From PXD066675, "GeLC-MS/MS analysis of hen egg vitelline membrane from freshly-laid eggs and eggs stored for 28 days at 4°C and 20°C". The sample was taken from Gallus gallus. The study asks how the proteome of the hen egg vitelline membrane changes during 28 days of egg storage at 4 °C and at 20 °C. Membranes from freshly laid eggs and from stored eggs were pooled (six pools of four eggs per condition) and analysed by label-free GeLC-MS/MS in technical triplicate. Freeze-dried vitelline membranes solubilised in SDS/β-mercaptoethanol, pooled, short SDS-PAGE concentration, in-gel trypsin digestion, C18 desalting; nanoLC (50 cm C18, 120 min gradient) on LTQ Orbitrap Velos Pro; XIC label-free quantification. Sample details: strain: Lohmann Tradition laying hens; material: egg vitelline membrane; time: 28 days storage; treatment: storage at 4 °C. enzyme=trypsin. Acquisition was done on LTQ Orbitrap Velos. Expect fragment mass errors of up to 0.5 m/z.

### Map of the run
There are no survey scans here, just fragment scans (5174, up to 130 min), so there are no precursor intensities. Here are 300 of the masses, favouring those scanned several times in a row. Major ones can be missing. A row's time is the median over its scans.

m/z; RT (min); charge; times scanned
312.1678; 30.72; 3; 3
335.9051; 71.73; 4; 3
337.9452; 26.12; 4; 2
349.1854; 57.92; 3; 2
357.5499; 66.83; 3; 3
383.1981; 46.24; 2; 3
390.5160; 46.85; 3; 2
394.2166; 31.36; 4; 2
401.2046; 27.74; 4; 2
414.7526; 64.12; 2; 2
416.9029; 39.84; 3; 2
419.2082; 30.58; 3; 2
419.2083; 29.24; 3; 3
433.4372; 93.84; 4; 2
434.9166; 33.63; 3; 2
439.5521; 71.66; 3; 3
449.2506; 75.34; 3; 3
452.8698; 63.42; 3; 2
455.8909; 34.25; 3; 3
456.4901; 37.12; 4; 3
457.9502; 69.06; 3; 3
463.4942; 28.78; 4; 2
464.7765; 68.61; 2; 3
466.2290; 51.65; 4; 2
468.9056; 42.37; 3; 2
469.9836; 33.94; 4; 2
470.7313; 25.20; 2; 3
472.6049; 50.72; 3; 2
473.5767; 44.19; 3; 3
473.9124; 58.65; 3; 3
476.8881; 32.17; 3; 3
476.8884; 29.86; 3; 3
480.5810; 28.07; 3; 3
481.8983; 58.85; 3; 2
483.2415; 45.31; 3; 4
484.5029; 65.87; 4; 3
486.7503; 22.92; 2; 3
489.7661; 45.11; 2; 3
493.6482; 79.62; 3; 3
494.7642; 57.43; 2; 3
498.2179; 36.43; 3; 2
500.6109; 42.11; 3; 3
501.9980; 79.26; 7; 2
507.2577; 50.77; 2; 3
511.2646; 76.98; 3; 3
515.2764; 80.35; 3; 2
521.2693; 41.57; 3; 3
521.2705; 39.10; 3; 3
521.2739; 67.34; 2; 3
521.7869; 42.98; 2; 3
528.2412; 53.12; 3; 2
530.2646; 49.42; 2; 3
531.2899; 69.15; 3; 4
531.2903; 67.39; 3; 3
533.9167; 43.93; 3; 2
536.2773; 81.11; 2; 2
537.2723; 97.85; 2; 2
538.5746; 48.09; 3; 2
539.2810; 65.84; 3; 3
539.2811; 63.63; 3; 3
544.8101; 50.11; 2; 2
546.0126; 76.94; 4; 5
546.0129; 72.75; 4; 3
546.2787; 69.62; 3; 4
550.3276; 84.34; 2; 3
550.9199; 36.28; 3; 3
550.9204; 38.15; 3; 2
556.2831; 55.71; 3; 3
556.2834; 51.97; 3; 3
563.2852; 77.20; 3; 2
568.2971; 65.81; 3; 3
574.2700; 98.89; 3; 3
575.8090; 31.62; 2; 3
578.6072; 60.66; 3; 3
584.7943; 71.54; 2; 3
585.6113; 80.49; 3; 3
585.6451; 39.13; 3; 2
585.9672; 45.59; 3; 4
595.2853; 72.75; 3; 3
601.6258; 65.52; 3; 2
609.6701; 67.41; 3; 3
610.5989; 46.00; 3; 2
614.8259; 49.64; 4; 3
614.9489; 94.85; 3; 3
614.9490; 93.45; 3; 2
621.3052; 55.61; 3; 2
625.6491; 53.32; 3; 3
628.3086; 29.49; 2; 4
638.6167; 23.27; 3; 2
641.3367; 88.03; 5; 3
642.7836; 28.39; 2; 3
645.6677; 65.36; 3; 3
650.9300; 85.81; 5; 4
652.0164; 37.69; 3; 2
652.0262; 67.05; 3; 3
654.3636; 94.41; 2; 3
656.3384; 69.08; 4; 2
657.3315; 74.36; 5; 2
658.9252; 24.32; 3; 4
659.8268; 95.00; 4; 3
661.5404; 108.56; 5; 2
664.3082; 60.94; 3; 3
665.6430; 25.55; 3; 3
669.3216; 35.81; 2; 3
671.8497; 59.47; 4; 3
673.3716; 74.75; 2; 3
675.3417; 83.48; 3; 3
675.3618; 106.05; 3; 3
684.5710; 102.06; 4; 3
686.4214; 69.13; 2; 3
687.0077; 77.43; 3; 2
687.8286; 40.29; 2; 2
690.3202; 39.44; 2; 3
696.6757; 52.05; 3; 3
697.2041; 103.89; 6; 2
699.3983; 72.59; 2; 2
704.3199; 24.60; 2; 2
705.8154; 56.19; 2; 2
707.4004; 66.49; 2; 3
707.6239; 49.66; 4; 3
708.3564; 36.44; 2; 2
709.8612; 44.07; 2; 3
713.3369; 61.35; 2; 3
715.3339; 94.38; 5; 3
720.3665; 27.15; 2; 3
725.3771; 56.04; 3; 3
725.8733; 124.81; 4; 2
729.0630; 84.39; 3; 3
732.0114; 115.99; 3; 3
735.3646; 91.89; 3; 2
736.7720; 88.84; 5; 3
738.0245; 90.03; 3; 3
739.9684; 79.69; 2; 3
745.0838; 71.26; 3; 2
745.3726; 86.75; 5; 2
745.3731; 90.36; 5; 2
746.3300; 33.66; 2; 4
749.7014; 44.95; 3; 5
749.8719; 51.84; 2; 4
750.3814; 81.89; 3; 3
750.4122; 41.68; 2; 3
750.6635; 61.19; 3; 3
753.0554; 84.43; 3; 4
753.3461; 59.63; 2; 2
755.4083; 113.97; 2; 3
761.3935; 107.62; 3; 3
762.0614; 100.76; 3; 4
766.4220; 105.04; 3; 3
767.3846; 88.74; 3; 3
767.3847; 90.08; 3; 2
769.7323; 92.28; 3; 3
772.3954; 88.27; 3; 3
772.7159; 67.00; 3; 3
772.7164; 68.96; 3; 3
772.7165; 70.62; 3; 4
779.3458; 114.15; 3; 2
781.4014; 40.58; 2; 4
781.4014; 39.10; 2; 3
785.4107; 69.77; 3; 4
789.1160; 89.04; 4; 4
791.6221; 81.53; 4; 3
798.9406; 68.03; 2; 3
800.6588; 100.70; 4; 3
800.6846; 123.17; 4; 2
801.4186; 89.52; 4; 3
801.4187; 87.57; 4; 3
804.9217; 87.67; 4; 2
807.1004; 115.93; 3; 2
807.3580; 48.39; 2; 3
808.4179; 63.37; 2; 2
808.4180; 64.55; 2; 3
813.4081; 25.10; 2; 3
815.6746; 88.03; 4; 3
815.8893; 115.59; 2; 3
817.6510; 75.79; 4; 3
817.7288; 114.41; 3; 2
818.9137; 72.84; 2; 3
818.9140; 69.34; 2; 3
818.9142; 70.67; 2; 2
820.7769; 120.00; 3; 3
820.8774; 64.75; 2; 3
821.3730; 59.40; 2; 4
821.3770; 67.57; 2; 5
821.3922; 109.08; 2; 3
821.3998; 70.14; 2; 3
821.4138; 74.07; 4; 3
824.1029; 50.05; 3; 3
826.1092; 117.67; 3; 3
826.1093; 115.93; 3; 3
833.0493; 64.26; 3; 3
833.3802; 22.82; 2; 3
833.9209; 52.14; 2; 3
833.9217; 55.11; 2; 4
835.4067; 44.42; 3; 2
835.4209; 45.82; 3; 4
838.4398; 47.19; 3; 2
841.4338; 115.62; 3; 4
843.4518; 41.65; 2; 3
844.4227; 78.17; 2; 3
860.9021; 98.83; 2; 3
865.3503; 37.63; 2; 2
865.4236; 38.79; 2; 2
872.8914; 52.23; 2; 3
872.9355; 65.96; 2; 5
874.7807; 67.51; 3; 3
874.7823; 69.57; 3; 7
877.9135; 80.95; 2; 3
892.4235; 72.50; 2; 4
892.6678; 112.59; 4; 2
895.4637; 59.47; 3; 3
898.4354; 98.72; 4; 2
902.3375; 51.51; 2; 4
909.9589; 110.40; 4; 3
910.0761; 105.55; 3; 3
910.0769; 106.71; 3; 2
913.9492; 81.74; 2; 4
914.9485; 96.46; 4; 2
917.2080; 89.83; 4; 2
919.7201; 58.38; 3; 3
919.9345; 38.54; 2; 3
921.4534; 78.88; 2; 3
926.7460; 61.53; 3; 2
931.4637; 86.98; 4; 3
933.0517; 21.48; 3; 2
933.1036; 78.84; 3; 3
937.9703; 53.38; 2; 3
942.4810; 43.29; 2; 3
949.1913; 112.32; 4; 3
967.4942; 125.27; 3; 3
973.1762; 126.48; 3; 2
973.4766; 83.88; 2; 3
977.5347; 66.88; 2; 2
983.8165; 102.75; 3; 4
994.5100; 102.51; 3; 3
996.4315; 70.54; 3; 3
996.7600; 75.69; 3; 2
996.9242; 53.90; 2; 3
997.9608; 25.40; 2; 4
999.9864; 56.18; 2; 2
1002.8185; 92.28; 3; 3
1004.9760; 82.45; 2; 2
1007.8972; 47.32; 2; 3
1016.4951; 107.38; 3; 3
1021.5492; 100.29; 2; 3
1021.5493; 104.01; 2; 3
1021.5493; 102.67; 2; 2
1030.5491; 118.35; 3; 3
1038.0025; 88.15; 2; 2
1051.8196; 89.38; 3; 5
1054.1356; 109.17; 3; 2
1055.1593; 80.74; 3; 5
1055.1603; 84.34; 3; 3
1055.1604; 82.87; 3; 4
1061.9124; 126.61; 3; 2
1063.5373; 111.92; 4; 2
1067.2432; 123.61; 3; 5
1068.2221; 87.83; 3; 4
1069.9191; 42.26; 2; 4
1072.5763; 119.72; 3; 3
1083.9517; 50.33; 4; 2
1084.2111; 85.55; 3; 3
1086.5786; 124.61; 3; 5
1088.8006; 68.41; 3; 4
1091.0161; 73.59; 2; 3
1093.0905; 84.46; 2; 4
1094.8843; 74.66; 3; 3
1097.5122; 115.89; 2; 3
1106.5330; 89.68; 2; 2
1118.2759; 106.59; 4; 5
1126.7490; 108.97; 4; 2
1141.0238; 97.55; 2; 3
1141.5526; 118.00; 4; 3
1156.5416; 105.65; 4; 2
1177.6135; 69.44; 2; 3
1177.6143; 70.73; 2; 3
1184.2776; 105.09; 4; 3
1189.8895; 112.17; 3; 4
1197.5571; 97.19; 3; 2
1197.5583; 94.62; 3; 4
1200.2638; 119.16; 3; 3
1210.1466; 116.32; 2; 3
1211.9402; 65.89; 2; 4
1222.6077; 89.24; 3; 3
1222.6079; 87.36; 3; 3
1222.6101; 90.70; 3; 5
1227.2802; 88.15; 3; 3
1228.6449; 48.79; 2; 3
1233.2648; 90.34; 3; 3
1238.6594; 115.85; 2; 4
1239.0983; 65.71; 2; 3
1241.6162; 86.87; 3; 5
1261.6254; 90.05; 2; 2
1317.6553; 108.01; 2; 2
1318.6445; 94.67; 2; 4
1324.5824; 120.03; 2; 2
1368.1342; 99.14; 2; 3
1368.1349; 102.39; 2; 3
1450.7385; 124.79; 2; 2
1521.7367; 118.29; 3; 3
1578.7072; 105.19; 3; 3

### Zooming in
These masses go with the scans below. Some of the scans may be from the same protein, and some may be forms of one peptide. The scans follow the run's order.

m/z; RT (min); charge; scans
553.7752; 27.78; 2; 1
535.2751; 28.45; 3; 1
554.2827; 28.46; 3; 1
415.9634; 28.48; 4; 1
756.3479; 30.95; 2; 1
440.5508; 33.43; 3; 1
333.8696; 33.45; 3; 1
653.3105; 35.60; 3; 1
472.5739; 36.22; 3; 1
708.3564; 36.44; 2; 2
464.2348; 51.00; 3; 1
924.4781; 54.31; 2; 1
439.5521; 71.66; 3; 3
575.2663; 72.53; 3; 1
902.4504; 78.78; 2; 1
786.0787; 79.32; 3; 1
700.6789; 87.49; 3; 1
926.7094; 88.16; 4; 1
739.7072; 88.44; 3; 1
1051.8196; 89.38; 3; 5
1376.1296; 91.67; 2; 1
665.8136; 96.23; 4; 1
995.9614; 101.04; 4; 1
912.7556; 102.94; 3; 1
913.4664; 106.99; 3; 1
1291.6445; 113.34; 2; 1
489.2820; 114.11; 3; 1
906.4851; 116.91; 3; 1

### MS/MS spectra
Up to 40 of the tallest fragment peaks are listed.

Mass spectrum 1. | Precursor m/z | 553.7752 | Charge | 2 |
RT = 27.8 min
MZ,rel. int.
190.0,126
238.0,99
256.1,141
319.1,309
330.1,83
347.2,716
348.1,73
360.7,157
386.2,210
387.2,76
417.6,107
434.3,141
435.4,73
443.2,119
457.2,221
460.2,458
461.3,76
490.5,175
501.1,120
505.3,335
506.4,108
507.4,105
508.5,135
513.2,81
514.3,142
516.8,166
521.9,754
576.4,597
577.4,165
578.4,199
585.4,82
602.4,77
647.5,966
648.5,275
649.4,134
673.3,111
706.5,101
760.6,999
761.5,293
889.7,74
Identified fragments:
y3 +MKR: 434.3
y4 +A: 505.3
y5 +A: 576.4
y6 +A: 647.5
y7 +L: 760.6
b2 +C[Carbamidomethyl]E[Carbamidomethyl]: 347.2
b3 +L: 460.2
b5 +AA: 602.4
b6 +A: 673.3
b3-NH3: 443.2
b4-H2O: 513.2
a2: 319.1
b3 isotope: 461.3
y4 isotope: 506.4
y5 isotope: 577.4
y6 isotope: 648.5
y7 isotope: 761.5
Peptide call: C[Carbamidomethyl]E[Carbamidomethyl]LAAAMKR
Match probability: 0.55
Other candidates: [Carbamidomethyl]-C[Carbamidomethyl]ELAAAMKR (0.35)
The peaks do not settle the modification site.

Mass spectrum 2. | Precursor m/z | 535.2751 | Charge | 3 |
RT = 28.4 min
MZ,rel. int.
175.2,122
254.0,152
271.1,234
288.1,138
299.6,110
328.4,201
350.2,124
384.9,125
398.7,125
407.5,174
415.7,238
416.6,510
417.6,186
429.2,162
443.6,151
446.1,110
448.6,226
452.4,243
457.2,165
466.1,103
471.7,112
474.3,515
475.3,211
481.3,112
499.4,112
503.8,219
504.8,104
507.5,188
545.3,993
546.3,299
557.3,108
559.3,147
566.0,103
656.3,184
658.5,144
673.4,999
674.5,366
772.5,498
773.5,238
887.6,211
Identified fragments:
y1 +R: 175.2
y3 +WI: 474.3
y4 +A: 545.3
y5 +Q: 673.4
y6 +V: 772.5
y7 +D: 887.6
b2 +NR: 271.1
b4 +C[Carbamidomethyl]K: 559.3
b7²⁺ +GTD: 416.6
b8²⁺ +V: 466.1
b10²⁺ +QA: 566.0
b6-H2O²⁺: 350.2
b8-H2O²⁺ or y3-NH3: 457.2
y3 isotope: 475.3
y4 isotope: 546.3
y5 isotope: 674.5
y6 isotope: 773.5
Peptide call: NRC[Carbamidomethyl]KGTDVQAWIR
Match probability: 0.99

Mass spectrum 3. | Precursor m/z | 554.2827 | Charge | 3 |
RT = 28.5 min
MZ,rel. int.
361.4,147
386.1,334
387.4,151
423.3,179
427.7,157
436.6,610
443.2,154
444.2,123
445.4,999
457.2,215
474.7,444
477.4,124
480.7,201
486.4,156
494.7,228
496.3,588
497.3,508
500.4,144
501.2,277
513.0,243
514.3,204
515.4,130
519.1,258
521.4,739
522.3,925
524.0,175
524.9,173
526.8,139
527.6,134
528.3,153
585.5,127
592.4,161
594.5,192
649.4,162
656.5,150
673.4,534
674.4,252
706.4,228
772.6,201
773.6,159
Identified fragments: nothing assigned
Peptide call: no confident match

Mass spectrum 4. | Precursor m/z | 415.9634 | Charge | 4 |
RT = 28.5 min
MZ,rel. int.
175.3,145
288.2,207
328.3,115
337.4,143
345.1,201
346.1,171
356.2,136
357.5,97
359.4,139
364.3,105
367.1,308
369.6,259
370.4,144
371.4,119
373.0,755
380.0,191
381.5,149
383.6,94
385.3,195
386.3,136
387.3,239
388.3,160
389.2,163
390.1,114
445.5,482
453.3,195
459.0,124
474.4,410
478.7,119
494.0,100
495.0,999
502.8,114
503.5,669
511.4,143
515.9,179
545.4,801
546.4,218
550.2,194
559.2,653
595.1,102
Identified fragments:
y1 +R: 175.3
y2 +I: 288.2
y3 +W: 474.4
y4 +A: 545.4
b2 +[Carbamidomethyl]-NR: 328.3
b9²⁺: 559.2
b9³⁺: 373.0
b5²⁺ or y5²⁺: 337.4
b7²⁺ or y11³⁺: 445.5
y8²⁺ or b8²⁺: 495.0
y4 isotope: 546.4
Peptide call: [Carbamidomethyl]-NRC[Carbamidomethyl]KGTDVQAWIR
Match probability: 0.40
Other candidates: NRC[Carbamidomethyl]KGTD[Carbamidomethyl]VQAWIR (0.20); NRC[Carbamidomethyl]K[Carbamidomethyl]GTDVQAWIR (0.10)
The peaks do not settle the modification site.

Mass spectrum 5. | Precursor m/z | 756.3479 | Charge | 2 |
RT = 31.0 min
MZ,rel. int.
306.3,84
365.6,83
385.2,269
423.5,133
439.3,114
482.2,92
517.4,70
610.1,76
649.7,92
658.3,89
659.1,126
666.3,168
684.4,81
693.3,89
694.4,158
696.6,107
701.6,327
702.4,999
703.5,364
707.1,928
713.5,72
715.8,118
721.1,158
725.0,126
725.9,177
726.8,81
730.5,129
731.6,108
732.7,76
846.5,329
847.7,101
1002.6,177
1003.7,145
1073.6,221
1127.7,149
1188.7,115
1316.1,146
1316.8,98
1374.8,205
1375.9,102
Identified fragments:
y3 +IPR: 385.2
y7: 846.5
y9 +GV: 1002.6
y10 +A: 1073.6
y11 +D: 1188.7
y13 +GE: 1374.8
b4: 439.3
b7 +AGV: 666.3
b11: 1127.7
y6-NH3: 730.5
b3-H2O: 306.3
a5: 482.2
y7 isotope: 847.7
y9 isotope: 1003.7
y13 isotope: 1375.9
Peptide call: HGEDAGVVC[Carbamidomethyl]SDIPR
Match probability: 0.99

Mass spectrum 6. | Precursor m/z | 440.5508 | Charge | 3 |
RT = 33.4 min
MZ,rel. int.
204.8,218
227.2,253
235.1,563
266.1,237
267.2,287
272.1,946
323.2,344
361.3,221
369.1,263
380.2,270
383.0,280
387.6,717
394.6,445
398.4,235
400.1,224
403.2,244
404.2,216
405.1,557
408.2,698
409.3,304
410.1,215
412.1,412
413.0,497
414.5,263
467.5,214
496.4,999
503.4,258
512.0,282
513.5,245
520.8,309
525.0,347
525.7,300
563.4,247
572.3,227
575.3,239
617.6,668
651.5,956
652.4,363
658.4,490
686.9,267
Identified fragments:
y3 +NFK: 408.2
y3²⁺: 204.8
y5 +SY: 658.4
y6²⁺ +E: 394.6
b2 +HQ: 266.1
b3 +G: 323.2
b5²⁺ +LP: 267.2
Peptide call: HQGLPESYNFK
Match probability: 0.90

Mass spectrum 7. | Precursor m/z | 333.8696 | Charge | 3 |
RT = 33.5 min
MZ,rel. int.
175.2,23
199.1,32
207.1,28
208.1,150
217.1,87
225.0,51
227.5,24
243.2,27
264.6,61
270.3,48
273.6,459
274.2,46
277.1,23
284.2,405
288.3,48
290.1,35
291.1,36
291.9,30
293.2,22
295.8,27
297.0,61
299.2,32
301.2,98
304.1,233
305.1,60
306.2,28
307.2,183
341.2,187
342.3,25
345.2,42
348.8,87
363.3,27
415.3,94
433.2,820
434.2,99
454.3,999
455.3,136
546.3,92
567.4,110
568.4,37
Identified fragments:
y1 +R: 175.2
y2 +E: 304.1
y3 +E: 433.2
y3²⁺: 217.1
y4 +L: 546.3
y4²⁺: 273.6
b2 +RL: 270.3
b3 +A: 341.2
b4 +L: 454.3
b5 +L: 567.4
b5²⁺: 284.2
b6²⁺ +E: 348.8
y3-H2O: 415.3
y3 isotope: 434.2
b4 isotope: 455.3
b5 isotope: 568.4
Peptide call: RLALLEER
Match probability: 0.99

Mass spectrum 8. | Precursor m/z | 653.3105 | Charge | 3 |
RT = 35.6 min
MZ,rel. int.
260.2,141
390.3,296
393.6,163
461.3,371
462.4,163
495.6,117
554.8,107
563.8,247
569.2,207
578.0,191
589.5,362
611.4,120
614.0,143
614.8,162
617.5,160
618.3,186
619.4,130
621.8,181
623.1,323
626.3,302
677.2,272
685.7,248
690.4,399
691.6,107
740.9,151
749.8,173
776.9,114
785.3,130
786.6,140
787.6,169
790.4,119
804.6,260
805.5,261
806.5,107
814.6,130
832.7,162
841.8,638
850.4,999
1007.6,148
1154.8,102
Identified fragments:
y3 +TNR: 390.3
y4 +A: 461.3
y5 +Q: 589.5
y6 +T: 690.4
y7 +N: 804.6
y14²⁺: 814.6
b2 +VC[Carbamidomethyl]: 260.2
b9: 1007.6
b10 +F: 1154.8
b10²⁺: 578.0
b12²⁺ +NT: 685.7
b13²⁺ +Q: 749.8
b14²⁺ +A: 785.3
y7-H2O: 786.6
y14-H2O²⁺: 805.5
b9-H2O²⁺: 495.6
b11-H2O²⁺ or b11-NH3²⁺: 626.3
y6 isotope: 691.6
Peptide call: VC[Carbamidomethyl]AAKFESNFNTQATNR
Match probability: 0.99

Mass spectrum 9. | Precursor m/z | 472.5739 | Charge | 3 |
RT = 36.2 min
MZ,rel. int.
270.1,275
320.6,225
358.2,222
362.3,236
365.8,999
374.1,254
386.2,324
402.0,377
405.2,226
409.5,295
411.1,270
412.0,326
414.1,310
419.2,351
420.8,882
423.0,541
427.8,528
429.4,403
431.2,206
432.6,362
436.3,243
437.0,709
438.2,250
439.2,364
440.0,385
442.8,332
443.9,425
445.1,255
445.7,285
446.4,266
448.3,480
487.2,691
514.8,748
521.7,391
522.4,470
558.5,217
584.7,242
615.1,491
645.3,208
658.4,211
Identified fragments:
y5: 487.2
y7 +SA: 645.3
b7: 658.4
b8²⁺ +L: 386.2
a4: 431.2
Peptide call: QLGC[Carbamidomethyl]GAALSAPGSAR
Match probability: 0.90

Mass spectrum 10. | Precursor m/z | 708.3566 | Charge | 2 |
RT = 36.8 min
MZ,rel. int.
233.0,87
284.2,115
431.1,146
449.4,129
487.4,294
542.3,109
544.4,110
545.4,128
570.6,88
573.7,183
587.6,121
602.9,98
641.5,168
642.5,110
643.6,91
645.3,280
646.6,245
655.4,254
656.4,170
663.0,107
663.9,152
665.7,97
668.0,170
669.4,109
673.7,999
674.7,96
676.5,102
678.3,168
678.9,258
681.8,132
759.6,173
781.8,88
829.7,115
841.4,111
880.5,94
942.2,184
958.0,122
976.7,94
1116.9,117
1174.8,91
Identified fragments:
y5: 487.4
y7 +SA: 645.3
y9 +AL: 829.7
y13: 1174.8
b6: 587.6
b6-NH3: 570.6
b7-NH3: 641.5
Peptide call: QLGC[Carbamidomethyl]GAALSAPGSAR
Match probability: 0.90

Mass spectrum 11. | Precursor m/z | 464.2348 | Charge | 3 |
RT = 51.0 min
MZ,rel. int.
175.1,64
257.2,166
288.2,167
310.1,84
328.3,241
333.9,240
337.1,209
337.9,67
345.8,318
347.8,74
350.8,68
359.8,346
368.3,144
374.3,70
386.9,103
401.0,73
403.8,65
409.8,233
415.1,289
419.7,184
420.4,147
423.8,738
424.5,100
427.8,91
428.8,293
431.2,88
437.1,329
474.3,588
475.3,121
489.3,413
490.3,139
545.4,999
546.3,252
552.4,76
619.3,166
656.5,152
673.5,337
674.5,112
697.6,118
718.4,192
Identified fragments:
y1 +R: 175.1
y2 +I: 288.2
y3 +W: 474.3
y4 +A: 545.4
y5 +Q: 673.5
y6²⁺ +V: 386.9
b5: 619.3
b5²⁺: 310.1
b6 +V: 718.4
b6²⁺: 359.8
b7²⁺ +Q: 423.8
b9²⁺ +AW: 552.4
b6-H2O²⁺: 350.8
y3 isotope: 475.3
y4 isotope: 546.3
y5 isotope: 674.5
Peptide call: C[Carbamidomethyl]K[Carbamidomethyl]GTDVQAWIR
Match probability: 0.30
Other candidates: C[Carbamidomethyl]KGTD[Carbamidomethyl]VQAWIR (0.25); [Carbamidomethyl]-C[Carbamidomethyl]KGTDVQAWIR (0.20)
The peaks do not settle the modification site.

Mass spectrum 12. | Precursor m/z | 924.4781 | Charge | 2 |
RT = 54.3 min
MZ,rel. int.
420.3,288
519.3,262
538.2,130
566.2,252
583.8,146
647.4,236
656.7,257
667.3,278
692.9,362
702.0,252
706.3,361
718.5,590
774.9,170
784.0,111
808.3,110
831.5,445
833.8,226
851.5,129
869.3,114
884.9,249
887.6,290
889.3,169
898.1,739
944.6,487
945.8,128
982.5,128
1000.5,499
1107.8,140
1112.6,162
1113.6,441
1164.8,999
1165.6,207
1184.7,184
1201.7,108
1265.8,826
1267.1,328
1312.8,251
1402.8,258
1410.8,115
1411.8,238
Identified fragments:
y4: 420.3
y5 +V: 519.3
y6 +Q: 647.4
y7 +A: 718.5
y8 +L: 831.5
y9 +L: 944.6
y10 +Y: 1107.8
y11 +G: 1164.8
y12 +T: 1265.8
y13 +H: 1402.8
y13²⁺: 702.0
b11: 1201.7
b5-NH3: 566.2
b6-NH3: 667.3
b9-NH3: 1000.5
b10-H2O: 1112.6
b10-NH3: 1113.6
b11-NH3: 1184.7
b13-H2O: 1410.8
b13-NH3: 1411.8
b16²⁺ or y16-H2O²⁺: 851.5
y9 isotope: 945.8
y11 isotope: 1165.6
Peptide call: QSTEHTGYLLAQVSSVK
Match probability: 0.99

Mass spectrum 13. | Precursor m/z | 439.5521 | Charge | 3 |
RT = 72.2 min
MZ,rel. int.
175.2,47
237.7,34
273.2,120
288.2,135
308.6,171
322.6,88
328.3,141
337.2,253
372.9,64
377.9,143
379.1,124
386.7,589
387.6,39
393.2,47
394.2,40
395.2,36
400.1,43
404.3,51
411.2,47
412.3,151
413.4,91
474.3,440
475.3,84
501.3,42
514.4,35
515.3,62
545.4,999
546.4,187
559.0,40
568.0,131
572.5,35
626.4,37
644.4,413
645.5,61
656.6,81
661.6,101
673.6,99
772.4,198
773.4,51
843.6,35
Relative to scan 2, this peptide measures about 287.17 Da lighter. The peaks in common include scan 2's y1, y3, y4 and y5. Moved by the same mass, divided by the ion's charge: scan 2's b8²⁺ to 322.6 (b6²⁺ here).
Identified fragments:
y1 +R: 175.2
y2 +I: 288.2
y3 +W: 474.3
y3²⁺: 237.7
y4 +A: 545.4
y5 +Q: 673.6
y5²⁺: 337.2
b6: 644.4
b6²⁺: 322.6
b8 +QA: 843.6
b9²⁺ +W: 515.3
y9-H2O²⁺: 514.4
b4-H2O: 412.3
b5²⁺ or y4²⁺: 273.2
b7-H2O²⁺ or y6-H2O²⁺: 377.9
y6²⁺ or b7²⁺: 386.7
b7 or y6: 772.4
y3 isotope: 475.3
y4 isotope: 546.4
b6 isotope: 645.5
Peptide call: C[Pyro-carbamidomethyl]KGTDVQAWIR
Match probability: 0.65

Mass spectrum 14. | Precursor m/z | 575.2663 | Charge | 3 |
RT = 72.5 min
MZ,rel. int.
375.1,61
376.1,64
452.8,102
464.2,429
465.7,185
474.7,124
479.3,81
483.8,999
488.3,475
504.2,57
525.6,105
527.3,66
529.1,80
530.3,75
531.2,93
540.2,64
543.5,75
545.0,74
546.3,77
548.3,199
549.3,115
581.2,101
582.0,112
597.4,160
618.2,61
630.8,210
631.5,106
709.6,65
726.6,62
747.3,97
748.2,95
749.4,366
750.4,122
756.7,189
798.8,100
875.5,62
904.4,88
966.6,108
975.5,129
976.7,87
Identified fragments:
y3 +AW[Dioxidation]R: 464.2
y5 +WV: 749.4
y13²⁺: 756.7
b9: 904.4
b9²⁺: 452.8
b10 +A: 975.5
b10²⁺: 488.3
b11²⁺ +W: 581.2
b12²⁺ +V: 630.8
y2-NH3: 376.1
y4-NH3: 546.3
b10-H2O²⁺: 479.3
y5 isotope: 750.4
Peptide call: IVSDGNGM[Oxidation]NAWVAW[Dioxidation]R
Match probability: 0.40

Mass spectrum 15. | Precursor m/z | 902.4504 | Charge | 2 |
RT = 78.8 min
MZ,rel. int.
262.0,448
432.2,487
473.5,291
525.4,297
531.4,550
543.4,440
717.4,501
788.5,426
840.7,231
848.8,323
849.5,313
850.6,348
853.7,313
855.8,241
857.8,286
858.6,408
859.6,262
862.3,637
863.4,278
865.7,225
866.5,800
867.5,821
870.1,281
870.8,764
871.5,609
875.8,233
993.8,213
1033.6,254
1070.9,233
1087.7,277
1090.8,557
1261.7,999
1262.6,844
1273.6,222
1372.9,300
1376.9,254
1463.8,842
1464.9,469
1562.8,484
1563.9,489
Identified fragments:
y3 +AWR: 432.2
y4 +V: 531.4
y5 +W: 717.4
y6 +A: 788.5
y8 +MN: 1033.6
y9 +G: 1090.8
y11 +GN: 1261.7
y12 +D: 1376.9
y13 +S: 1463.8
y14 +V: 1562.8
b5: 543.4
b11: 1087.7
b12 +W: 1273.6
b5-H2O: 525.4
y11 isotope: 1262.6
y13 isotope: 1464.9
y14 isotope: 1563.9
Peptide call: KIVSDGNGMNAWVAWR
Match probability: 0.99

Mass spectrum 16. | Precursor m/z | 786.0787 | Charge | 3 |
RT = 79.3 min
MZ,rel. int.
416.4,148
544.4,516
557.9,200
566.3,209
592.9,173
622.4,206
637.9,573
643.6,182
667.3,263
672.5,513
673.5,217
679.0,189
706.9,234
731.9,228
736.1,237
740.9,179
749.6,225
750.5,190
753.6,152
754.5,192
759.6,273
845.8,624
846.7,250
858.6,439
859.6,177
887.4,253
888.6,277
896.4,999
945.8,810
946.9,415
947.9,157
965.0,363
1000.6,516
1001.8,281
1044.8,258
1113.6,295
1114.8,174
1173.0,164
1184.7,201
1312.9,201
Identified fragments:
y3 +QIR: 416.4
y4 +Q: 544.4
y5 +K: 672.5
y7 +SV: 858.6
y8 +S: 945.8
y9 +V: 1044.8
y11²⁺ +AQ: 622.4
y12²⁺ +L: 679.0
y15²⁺ +GYL: 845.8
y16²⁺ +T: 896.4
y17²⁺ +H: 965.0
y17³⁺: 643.6
b5: 566.3
b6 +T: 667.3
b8 +GY: 887.4
b9 +L: 1000.6
b10 +L: 1113.6
b11 +A: 1184.7
b11²⁺: 592.9
y6-H2O: 753.6
y6-NH3: 754.5
y5 isotope: 673.5
y7 isotope: 859.6
y8 isotope: 946.9
b9 isotope: 1001.8
b10 isotope: 1114.8
Peptide call: [Gln->pyro-Glu]-QSTEHTGYLLAQVSSVKQQIR
Match probability: 0.99

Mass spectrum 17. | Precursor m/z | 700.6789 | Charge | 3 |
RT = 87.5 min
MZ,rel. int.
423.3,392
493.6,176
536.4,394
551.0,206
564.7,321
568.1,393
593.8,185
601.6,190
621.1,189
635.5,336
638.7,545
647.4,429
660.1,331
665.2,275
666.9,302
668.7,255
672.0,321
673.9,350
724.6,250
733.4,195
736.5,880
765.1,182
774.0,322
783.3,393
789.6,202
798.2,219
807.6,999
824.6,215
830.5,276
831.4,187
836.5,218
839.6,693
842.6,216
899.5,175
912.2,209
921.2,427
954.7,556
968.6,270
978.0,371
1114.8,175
Identified fragments:
y3 +YLK: 423.3
y4 +L: 536.4
y5 +V: 635.5
y6 +T: 736.5
y7 +A: 807.6
y8 +F: 954.7
y9 +C[Carbamidomethyl]: 1114.8
y10²⁺ +S: 601.6
y12²⁺ +AG: 665.2
b8: 842.6
b9 +G: 899.5
b10²⁺ +S: 493.6
b12²⁺ +C[Carbamidomethyl]F: 647.4
b14²⁺ +AT: 733.4
b15²⁺ +V: 783.3
b16²⁺ +L: 839.6
b17²⁺ +Y: 921.2
y7-H2O: 789.6
y11-H2O²⁺: 621.1
b13-H2O²⁺: 673.9
b14-H2O²⁺: 724.6
b16-H2O²⁺: 830.5
b17-H2O²⁺: 912.2
Peptide call: GYIHGENAGSC[Carbamidomethyl]FATVLYLK
Match probability: 0.99

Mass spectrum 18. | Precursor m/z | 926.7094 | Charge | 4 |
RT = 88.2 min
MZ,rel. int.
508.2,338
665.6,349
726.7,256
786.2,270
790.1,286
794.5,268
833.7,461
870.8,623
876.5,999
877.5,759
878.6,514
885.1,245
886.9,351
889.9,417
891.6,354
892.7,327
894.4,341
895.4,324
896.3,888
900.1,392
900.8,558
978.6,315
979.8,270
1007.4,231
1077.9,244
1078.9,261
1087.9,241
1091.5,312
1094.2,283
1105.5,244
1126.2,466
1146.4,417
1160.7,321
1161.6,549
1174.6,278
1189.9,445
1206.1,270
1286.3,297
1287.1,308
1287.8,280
Identified fragments: nothing assigned
Peptide call: no peptide assigned

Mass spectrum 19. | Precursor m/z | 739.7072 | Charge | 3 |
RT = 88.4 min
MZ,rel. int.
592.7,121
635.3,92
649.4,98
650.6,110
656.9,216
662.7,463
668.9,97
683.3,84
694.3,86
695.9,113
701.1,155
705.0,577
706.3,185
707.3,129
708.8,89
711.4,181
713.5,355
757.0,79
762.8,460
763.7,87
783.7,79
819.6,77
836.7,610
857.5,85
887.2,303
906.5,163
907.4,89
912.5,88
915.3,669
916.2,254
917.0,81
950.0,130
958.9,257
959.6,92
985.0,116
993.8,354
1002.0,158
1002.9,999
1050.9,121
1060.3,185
Identified fragments:
y5: 635.3
y6 +A: 706.3
y7 +L: 819.6
y13²⁺: 762.8
y16²⁺ +GTF: 915.3
y18²⁺ +SS: 1002.0
b7: 694.3
Peptide call: VDSSGTFVQLHLNLAQTAC[Carbamidomethyl]R
Match probability: 0.90

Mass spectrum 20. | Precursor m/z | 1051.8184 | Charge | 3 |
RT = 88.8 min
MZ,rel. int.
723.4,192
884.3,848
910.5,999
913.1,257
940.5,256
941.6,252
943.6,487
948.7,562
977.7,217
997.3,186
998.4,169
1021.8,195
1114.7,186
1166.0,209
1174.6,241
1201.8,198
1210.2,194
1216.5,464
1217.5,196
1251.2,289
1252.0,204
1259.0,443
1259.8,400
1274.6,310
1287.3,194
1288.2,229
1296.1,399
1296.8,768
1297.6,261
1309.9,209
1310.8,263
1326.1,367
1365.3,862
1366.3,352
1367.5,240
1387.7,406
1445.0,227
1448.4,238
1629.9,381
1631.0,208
Identified fragments:
y9: 1114.7
y10 +S: 1201.8
y11 +G: 1259.0
y15: 1629.9
y16²⁺ +H: 884.3
y17²⁺ +I: 940.5
y21²⁺: 1166.0
y22²⁺ +T: 1216.5
y23²⁺ +C[Carbamidomethyl]: 1296.1
y24³⁺ +H: 910.5
y25³⁺ +V: 943.6
b5: 723.4
b10: 1274.6
b11 +I: 1387.7
b15²⁺: 913.1
b16²⁺ +A: 948.7
b23²⁺: 1309.9
y23-H2O²⁺: 1287.3
b22-H2O²⁺: 1251.2
y11 isotope: 1259.8
y15 isotope: 1631.0
Peptide call: YYVHC[Carbamidomethyl]TTEGYIHGENAGSC[Carbamidomethyl]FATVLYLK
Match probability: 0.99

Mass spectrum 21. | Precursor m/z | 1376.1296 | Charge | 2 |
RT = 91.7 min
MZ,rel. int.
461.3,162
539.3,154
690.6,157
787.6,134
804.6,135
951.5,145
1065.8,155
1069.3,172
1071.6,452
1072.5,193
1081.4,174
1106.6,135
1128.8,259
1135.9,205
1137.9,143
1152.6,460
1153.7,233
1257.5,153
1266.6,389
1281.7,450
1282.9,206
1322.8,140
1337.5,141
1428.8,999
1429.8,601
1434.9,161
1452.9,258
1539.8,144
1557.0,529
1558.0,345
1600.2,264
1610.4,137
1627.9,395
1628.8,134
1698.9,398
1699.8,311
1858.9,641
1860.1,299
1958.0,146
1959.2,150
Against scan 8, the neutral mass is about 793.33 Da heavier. Shared peaks include that scan's y4, y6 and y7.
Identified fragments:
y4: 461.3
y6 +TQ: 690.6
y7 +N: 804.6
y8 +F: 951.5
y9 +N: 1065.8
y10 +S: 1152.6
y11 +E: 1281.7
y12 +F: 1428.8
y13 +K: 1557.0
y14 +A: 1627.9
y15 +A: 1698.9
y16 +C[Carbamidomethyl]: 1858.9
y17 +V: 1958.0
y19²⁺ +NW[Oxidation]: 1137.9
y7-NH3: 787.6
y13-NH3: 1539.8
y18-H2O²⁺: 1071.6
y19-H2O²⁺: 1128.8
y22-H2O²⁺: 1257.5
b10-H2O: 1106.6
b13-H2O: 1452.9
y10 isotope: 1153.7
y11 isotope: 1282.9
y12 isotope: 1429.8
y13 isotope: 1558.0
y14 isotope: 1628.8
y15 isotope: 1699.8
Peptide call: GYSLGNW[Oxidation]VC[Carbamidomethyl]AAKFESNFNTQATNR
Match probability: 0.50

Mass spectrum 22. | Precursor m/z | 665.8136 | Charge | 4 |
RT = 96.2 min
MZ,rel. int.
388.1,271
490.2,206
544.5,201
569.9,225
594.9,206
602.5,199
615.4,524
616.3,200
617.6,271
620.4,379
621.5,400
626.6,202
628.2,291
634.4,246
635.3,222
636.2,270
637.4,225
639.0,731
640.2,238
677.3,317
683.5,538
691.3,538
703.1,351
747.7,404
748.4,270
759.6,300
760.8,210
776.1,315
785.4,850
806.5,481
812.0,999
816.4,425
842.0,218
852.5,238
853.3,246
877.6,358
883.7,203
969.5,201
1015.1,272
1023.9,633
Identified fragments:
y5: 620.4
y7 +SV: 806.5
y8 +A: 877.6
y13²⁺: 703.1
y14²⁺ +L: 759.6
y15²⁺ +L: 816.4
y15³⁺: 544.5
y19²⁺: 1023.9
y22³⁺ +C[Carbamidomethyl]NI: 812.0
b3 +NLC[Carbamidomethyl]: 388.1
b5 +NI: 615.4
b14²⁺: 785.4
b15²⁺ +I: 842.0
b16-H2O²⁺: 883.7
b5 isotope: 616.3
Peptide call: NLC[Carbamidomethyl]NIPC[Carbamidomethyl]SALLSSDITASVNC[Carbamidomethyl]AKK and an aluminium ion in place of three protons (+23.958 Da), position not fixed by the fragments
Match probability: 0.40

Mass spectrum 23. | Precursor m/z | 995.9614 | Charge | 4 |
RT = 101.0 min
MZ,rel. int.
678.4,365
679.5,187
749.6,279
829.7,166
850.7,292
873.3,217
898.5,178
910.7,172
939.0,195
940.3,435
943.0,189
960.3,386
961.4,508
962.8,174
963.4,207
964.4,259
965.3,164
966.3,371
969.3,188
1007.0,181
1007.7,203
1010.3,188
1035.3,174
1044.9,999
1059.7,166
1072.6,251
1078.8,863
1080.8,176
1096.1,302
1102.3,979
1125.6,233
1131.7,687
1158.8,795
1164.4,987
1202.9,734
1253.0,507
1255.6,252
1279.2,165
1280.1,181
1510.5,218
Identified fragments:
y6: 678.4
y7 +A: 749.6
y8 +T: 850.7
y10 +DI: 1078.8
b17²⁺: 1044.9
b23³⁺: 910.7
b29³⁺: 1102.3
b34³⁺: 1279.2
b8-NH3: 1059.7
y6 isotope: 679.5
Peptide call: WWC[Carbamidomethyl]NDGRTPGSRNLC[Carbamidomethyl]NIPC[Carbamidomethyl]SALLSSDITASVNC[Carbamidomethyl]AK
Match probability: 0.90

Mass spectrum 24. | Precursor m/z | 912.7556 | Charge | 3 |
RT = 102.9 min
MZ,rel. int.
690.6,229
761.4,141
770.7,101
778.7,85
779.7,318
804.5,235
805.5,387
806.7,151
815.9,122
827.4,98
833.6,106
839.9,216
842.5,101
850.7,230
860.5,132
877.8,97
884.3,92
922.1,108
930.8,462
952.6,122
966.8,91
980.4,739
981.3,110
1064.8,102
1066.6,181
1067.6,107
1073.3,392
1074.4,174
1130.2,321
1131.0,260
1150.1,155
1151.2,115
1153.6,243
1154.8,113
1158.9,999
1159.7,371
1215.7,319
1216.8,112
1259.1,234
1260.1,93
Identified fragments:
y6: 690.6
y7 +N[Deamidated]: 805.5
y8 +F: 952.6
y9 +N: 1066.6
y10 +S: 1153.6
y13²⁺ +KFE: 779.7
y15²⁺ +AA: 850.7
y16²⁺ +C[Carbamidomethyl]: 930.8
y17²⁺ +V: 980.4
y18²⁺ +W: 1073.3
y19²⁺ +N: 1130.2
y20²⁺ +G: 1158.9
b17²⁺: 966.8
b7-NH3: 761.4
b8-NH3: 860.5
y7 isotope: 806.7
y9 isotope: 1067.6
y10 isotope: 1154.8
Peptide call: GYSLGNWVC[Carbamidomethyl]AAKFESNFN[Deamidated]TQATNR
Match probability: 0.65
Other candidates: GYSLGNWVC[Carbamidomethyl]AAKFESN[Deamidated]FNTQATNR (0.15); GYSLGNWVC[Carbamidomethyl]AAKFESNFNTQATN[Deamidated]R (0.10)
The peaks do not settle the modification site.

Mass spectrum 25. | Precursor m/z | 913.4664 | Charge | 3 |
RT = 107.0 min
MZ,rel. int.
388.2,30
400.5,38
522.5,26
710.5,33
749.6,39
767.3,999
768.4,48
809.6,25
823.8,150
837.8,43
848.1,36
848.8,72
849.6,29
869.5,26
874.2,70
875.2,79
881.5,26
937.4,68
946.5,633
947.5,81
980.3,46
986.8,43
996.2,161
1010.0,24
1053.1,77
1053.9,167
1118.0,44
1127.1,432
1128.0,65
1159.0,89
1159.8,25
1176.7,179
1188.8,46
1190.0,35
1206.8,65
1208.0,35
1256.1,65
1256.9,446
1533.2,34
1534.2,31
Identified fragments:
y3 +PKR: 400.5
y5 +YF: 710.5
y6 +V: 809.6
y13: 1533.2
y13²⁺: 767.3
y14²⁺ +L: 823.8
y15²⁺ +T: 874.2
y17²⁺ +SG: 946.5
y19²⁺ +DV: 1053.1
y20²⁺ +F: 1127.1
b3 +VQC[Carbamidomethyl]: 388.2
b6 +VFD: 749.6
b7 +V: 848.8
b11: 1206.8
y18-H2O²⁺: 986.8
b11-H2O: 1188.8
b7 isotope: 849.6
b11-H2O isotope: 1190.0
b11 isotope: 1208.0
y13 isotope: 1534.2
Peptide call: VQC[Carbamidomethyl]VFDVSGTLPPEEASLVYFPKR
Match probability: 0.99

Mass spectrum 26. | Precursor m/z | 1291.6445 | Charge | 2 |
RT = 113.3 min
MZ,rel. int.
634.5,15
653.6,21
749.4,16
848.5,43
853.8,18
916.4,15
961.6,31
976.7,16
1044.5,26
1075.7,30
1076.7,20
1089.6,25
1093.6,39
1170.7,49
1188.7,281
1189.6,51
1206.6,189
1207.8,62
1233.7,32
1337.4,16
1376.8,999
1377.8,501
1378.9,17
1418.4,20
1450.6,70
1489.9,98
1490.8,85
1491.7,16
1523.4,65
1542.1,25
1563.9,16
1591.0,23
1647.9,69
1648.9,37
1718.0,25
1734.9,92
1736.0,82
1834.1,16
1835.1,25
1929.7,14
Against scan 25, the neutral mass is about 156.10 Da lighter. The peaks in common include scan 25's b6, b7 and b11. Shifted by that mass: that scan's y6 to 653.6 (y5 here), y13 to 1376.8 (y12 here).
Identified fragments:
y5: 653.6
y12: 1376.8
y13 +L: 1489.9
y14 +T: 1591.0
y15 +G: 1647.9
y16 +S: 1734.9
b5: 634.5
b6 +D: 749.4
b7 +V: 848.5
b10 +SGT: 1093.6
b11 +L: 1206.6
y16-NH3: 1718.0
b10-H2O: 1075.7
b11-H2O: 1188.7
b11 isotope: 1207.8
y12 isotope: 1377.8
y13 isotope: 1490.8
y15 isotope: 1648.9
y16 isotope: 1736.0
Peptide call: VQC[Carbamidomethyl]VFDVSGTLPPEEASLVYFPK
Match probability: 0.90

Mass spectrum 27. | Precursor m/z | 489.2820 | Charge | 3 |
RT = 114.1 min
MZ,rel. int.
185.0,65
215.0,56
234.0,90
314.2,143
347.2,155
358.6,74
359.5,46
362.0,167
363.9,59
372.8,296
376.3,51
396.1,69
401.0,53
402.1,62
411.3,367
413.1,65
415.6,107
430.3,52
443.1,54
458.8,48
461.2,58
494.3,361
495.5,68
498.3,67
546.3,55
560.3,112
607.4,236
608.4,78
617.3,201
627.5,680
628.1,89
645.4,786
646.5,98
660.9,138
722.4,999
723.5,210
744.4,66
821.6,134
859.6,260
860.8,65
Identified fragments:
y2 +SK: 234.0
y3 +I: 347.2
y4 +F: 494.3
y5 +I: 607.4
y6 +D: 722.4
y6²⁺: 362.0
y7 +V: 821.6
y11²⁺: 627.5
b5: 498.3
b6 +F: 645.4
b7 +V: 744.4
b7²⁺: 372.8
b8 +D: 859.6
b8²⁺: 430.3
b10²⁺ +IF: 560.3
b11²⁺ +I: 617.3
b7-H2O²⁺: 363.9
b3 or b6-H2O²⁺: 314.2
b4 or y7²⁺: 411.3
y4 isotope: 495.5
y5 isotope: 608.4
b6 isotope: 646.5
y6 isotope: 723.5
Peptide call: VITPSFVDIFISK
Match probability: 0.99

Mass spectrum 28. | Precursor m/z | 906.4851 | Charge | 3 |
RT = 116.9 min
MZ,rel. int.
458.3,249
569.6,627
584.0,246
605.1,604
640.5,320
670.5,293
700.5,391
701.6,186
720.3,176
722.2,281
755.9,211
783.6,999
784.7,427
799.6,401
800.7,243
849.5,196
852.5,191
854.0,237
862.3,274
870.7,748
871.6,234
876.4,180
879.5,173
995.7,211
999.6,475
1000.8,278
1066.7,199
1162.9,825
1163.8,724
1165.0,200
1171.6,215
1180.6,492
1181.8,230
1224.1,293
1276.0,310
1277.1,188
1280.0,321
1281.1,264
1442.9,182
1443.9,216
Identified fragments:
y6: 700.5
y7 +V: 799.6
y8 +A: 870.7
y9 +E: 999.6
y10 +Y: 1162.9
y11 +I: 1276.0
y12²⁺ +Y: 720.3
y16²⁺: 862.3
b5: 670.5
b6 +I: 783.6
b8 +PD: 995.7
b11²⁺ +AAA: 605.1
b12 +A: 1280.0
b12²⁺: 640.5
b13 +Y: 1442.9
b13²⁺: 722.2
b21²⁺: 1180.6
b3 or y4: 458.3
y8-H2O or a7: 852.5
b9 or b19²⁺: 1066.7
y22²⁺ or b22²⁺: 1224.1
y6 isotope: 701.6
b6 isotope: 784.7
y7 isotope: 800.7
y8 isotope: 871.6
y9 isotope: 1000.8
y10 isotope: 1163.8
y11 isotope: 1277.1
b12 isotope: 1281.1
Peptide call: RDWLVIPDAAAAYIYEAVNKVSPR
Match probability: 0.99

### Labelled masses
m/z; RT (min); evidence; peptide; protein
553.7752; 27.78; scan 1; C[Carbamidomethyl]E[Carbamidomethyl]LAAAMKR (site uncertain); LYZ
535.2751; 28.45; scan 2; NRC[Carbamidomethyl]KGTDVQAWIR; LYZ
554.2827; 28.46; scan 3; not assigned; -
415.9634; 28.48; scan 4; [Carbamidomethyl]-NRC[Carbamidomethyl]KGTDVQAWIR (only a guess); LYZ, if the peptide is right
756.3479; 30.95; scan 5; HGEDAGVVC[Carbamidomethyl]SDIPR; CD163L
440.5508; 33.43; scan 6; HQGLPESYNFK; PLBD1
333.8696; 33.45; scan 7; RLALLEER; OLFML3
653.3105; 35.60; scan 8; VC[Carbamidomethyl]AAKFESNFNTQATNR; LYZ
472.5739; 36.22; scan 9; QLGC[Carbamidomethyl]GAALSAPGSAR; CD163L
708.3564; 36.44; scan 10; QLGC[Carbamidomethyl]GAALSAPGSAR; CD163L
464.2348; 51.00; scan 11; C[Carbamidomethyl]K[Carbamidomethyl]GTDVQAWIR (only a guess); LYZ, if the peptide is right
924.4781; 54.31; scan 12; QSTEHTGYLLAQVSSVK; Ovocalyxin-32 (Q90YI1)
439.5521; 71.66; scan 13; C[Pyro-carbamidomethyl]KGTDVQAWIR (uncertain); LYZ, if the peptide is right
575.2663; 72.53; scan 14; IVSDGNGM[Oxidation]NAWVAW[Dioxidation]R (only a guess); LYZ, if the peptide is right
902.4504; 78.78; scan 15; KIVSDGNGMNAWVAWR; LYZ
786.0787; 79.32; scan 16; [Gln->pyro-Glu]-QSTEHTGYLLAQVSSVKQQIR; Ovocalyxin-32 (Q90YI1)
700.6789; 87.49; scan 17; GYIHGENAGSC[Carbamidomethyl]FATVLYLK; Ovocalyxin-32 (Q90YI1)
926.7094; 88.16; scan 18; not assigned; -
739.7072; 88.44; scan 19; VDSSGTFVQLHLNLAQTAC[Carbamidomethyl]R; Retinoic acid receptor responder protein 2 (A0A0K0PUH6)
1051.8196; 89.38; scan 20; YYVHC[Carbamidomethyl]TTEGYIHGENAGSC[Carbamidomethyl]FATVLYLK; Ovocalyxin-32 (Q90YI1)
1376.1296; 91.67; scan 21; GYSLGNW[Oxidation]VC[Carbamidomethyl]AAKFESNFNTQATNR (uncertain); LYZ, if the peptide is right
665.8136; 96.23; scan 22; NLC[Carbamidomethyl]NIPC[Carbamidomethyl]SALLSSDITASVNC[Carbamidomethyl]AKK + an aluminium ion in place of three protons (+23.958 Da) (site open) (only a guess); LYZ, if the peptide is right
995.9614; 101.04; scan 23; WWC[Carbamidomethyl]NDGRTPGSRNLC[Carbamidomethyl]NIPC[Carbamidomethyl]SALLSSDITASVNC[Carbamidomethyl]AK; LYZ
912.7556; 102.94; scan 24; GYSLGNWVC[Carbamidomethyl]AAKFESNFN[Deamidated]TQATNR (site uncertain); LYZ
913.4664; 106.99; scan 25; VQC[Carbamidomethyl]VFDVSGTLPPEEASLVYFPKR; OLFML3
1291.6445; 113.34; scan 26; VQC[Carbamidomethyl]VFDVSGTLPPEEASLVYFPK; OLFML3
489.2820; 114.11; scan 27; VITPSFVDIFISK; Ig mu chain C region (P01875)
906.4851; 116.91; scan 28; RDWLVIPDAAAAYIYEAVNKVSPR; Apovitellenin-1 (P02659)

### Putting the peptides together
- Scans 1, 2, 8, 15, 23 and 24: 6 peptides of Lysozyme C (LYZ, P00698). These scans cover residues 24-32, 40-63 and 80-143 of its 147 residues. Scans 4, 11, 13, 14, 21 and 22 may belong here too.
- Scans 5, 9 and 10: 2 peptides of Soluble scavenger receptor cysteine-rich domain-containing protein SSC5D (CD163L, A0A8V0XR98). These scans cover residues 517-531 and 568-581 of its 1012 residues.
- Scans 7, 25 and 26: 3 peptides of Olfactomedin-like protein 3 (OLFML3, Q25C36). These scans cover residues 31-38 and 332-355 of its 392 residues.
- Scans 12, 16, 17 and 20: 4 peptides of Ovocalyxin-32 (Q90YI1). These scans cover residues 87-113 and 184-204 of its 275 residues.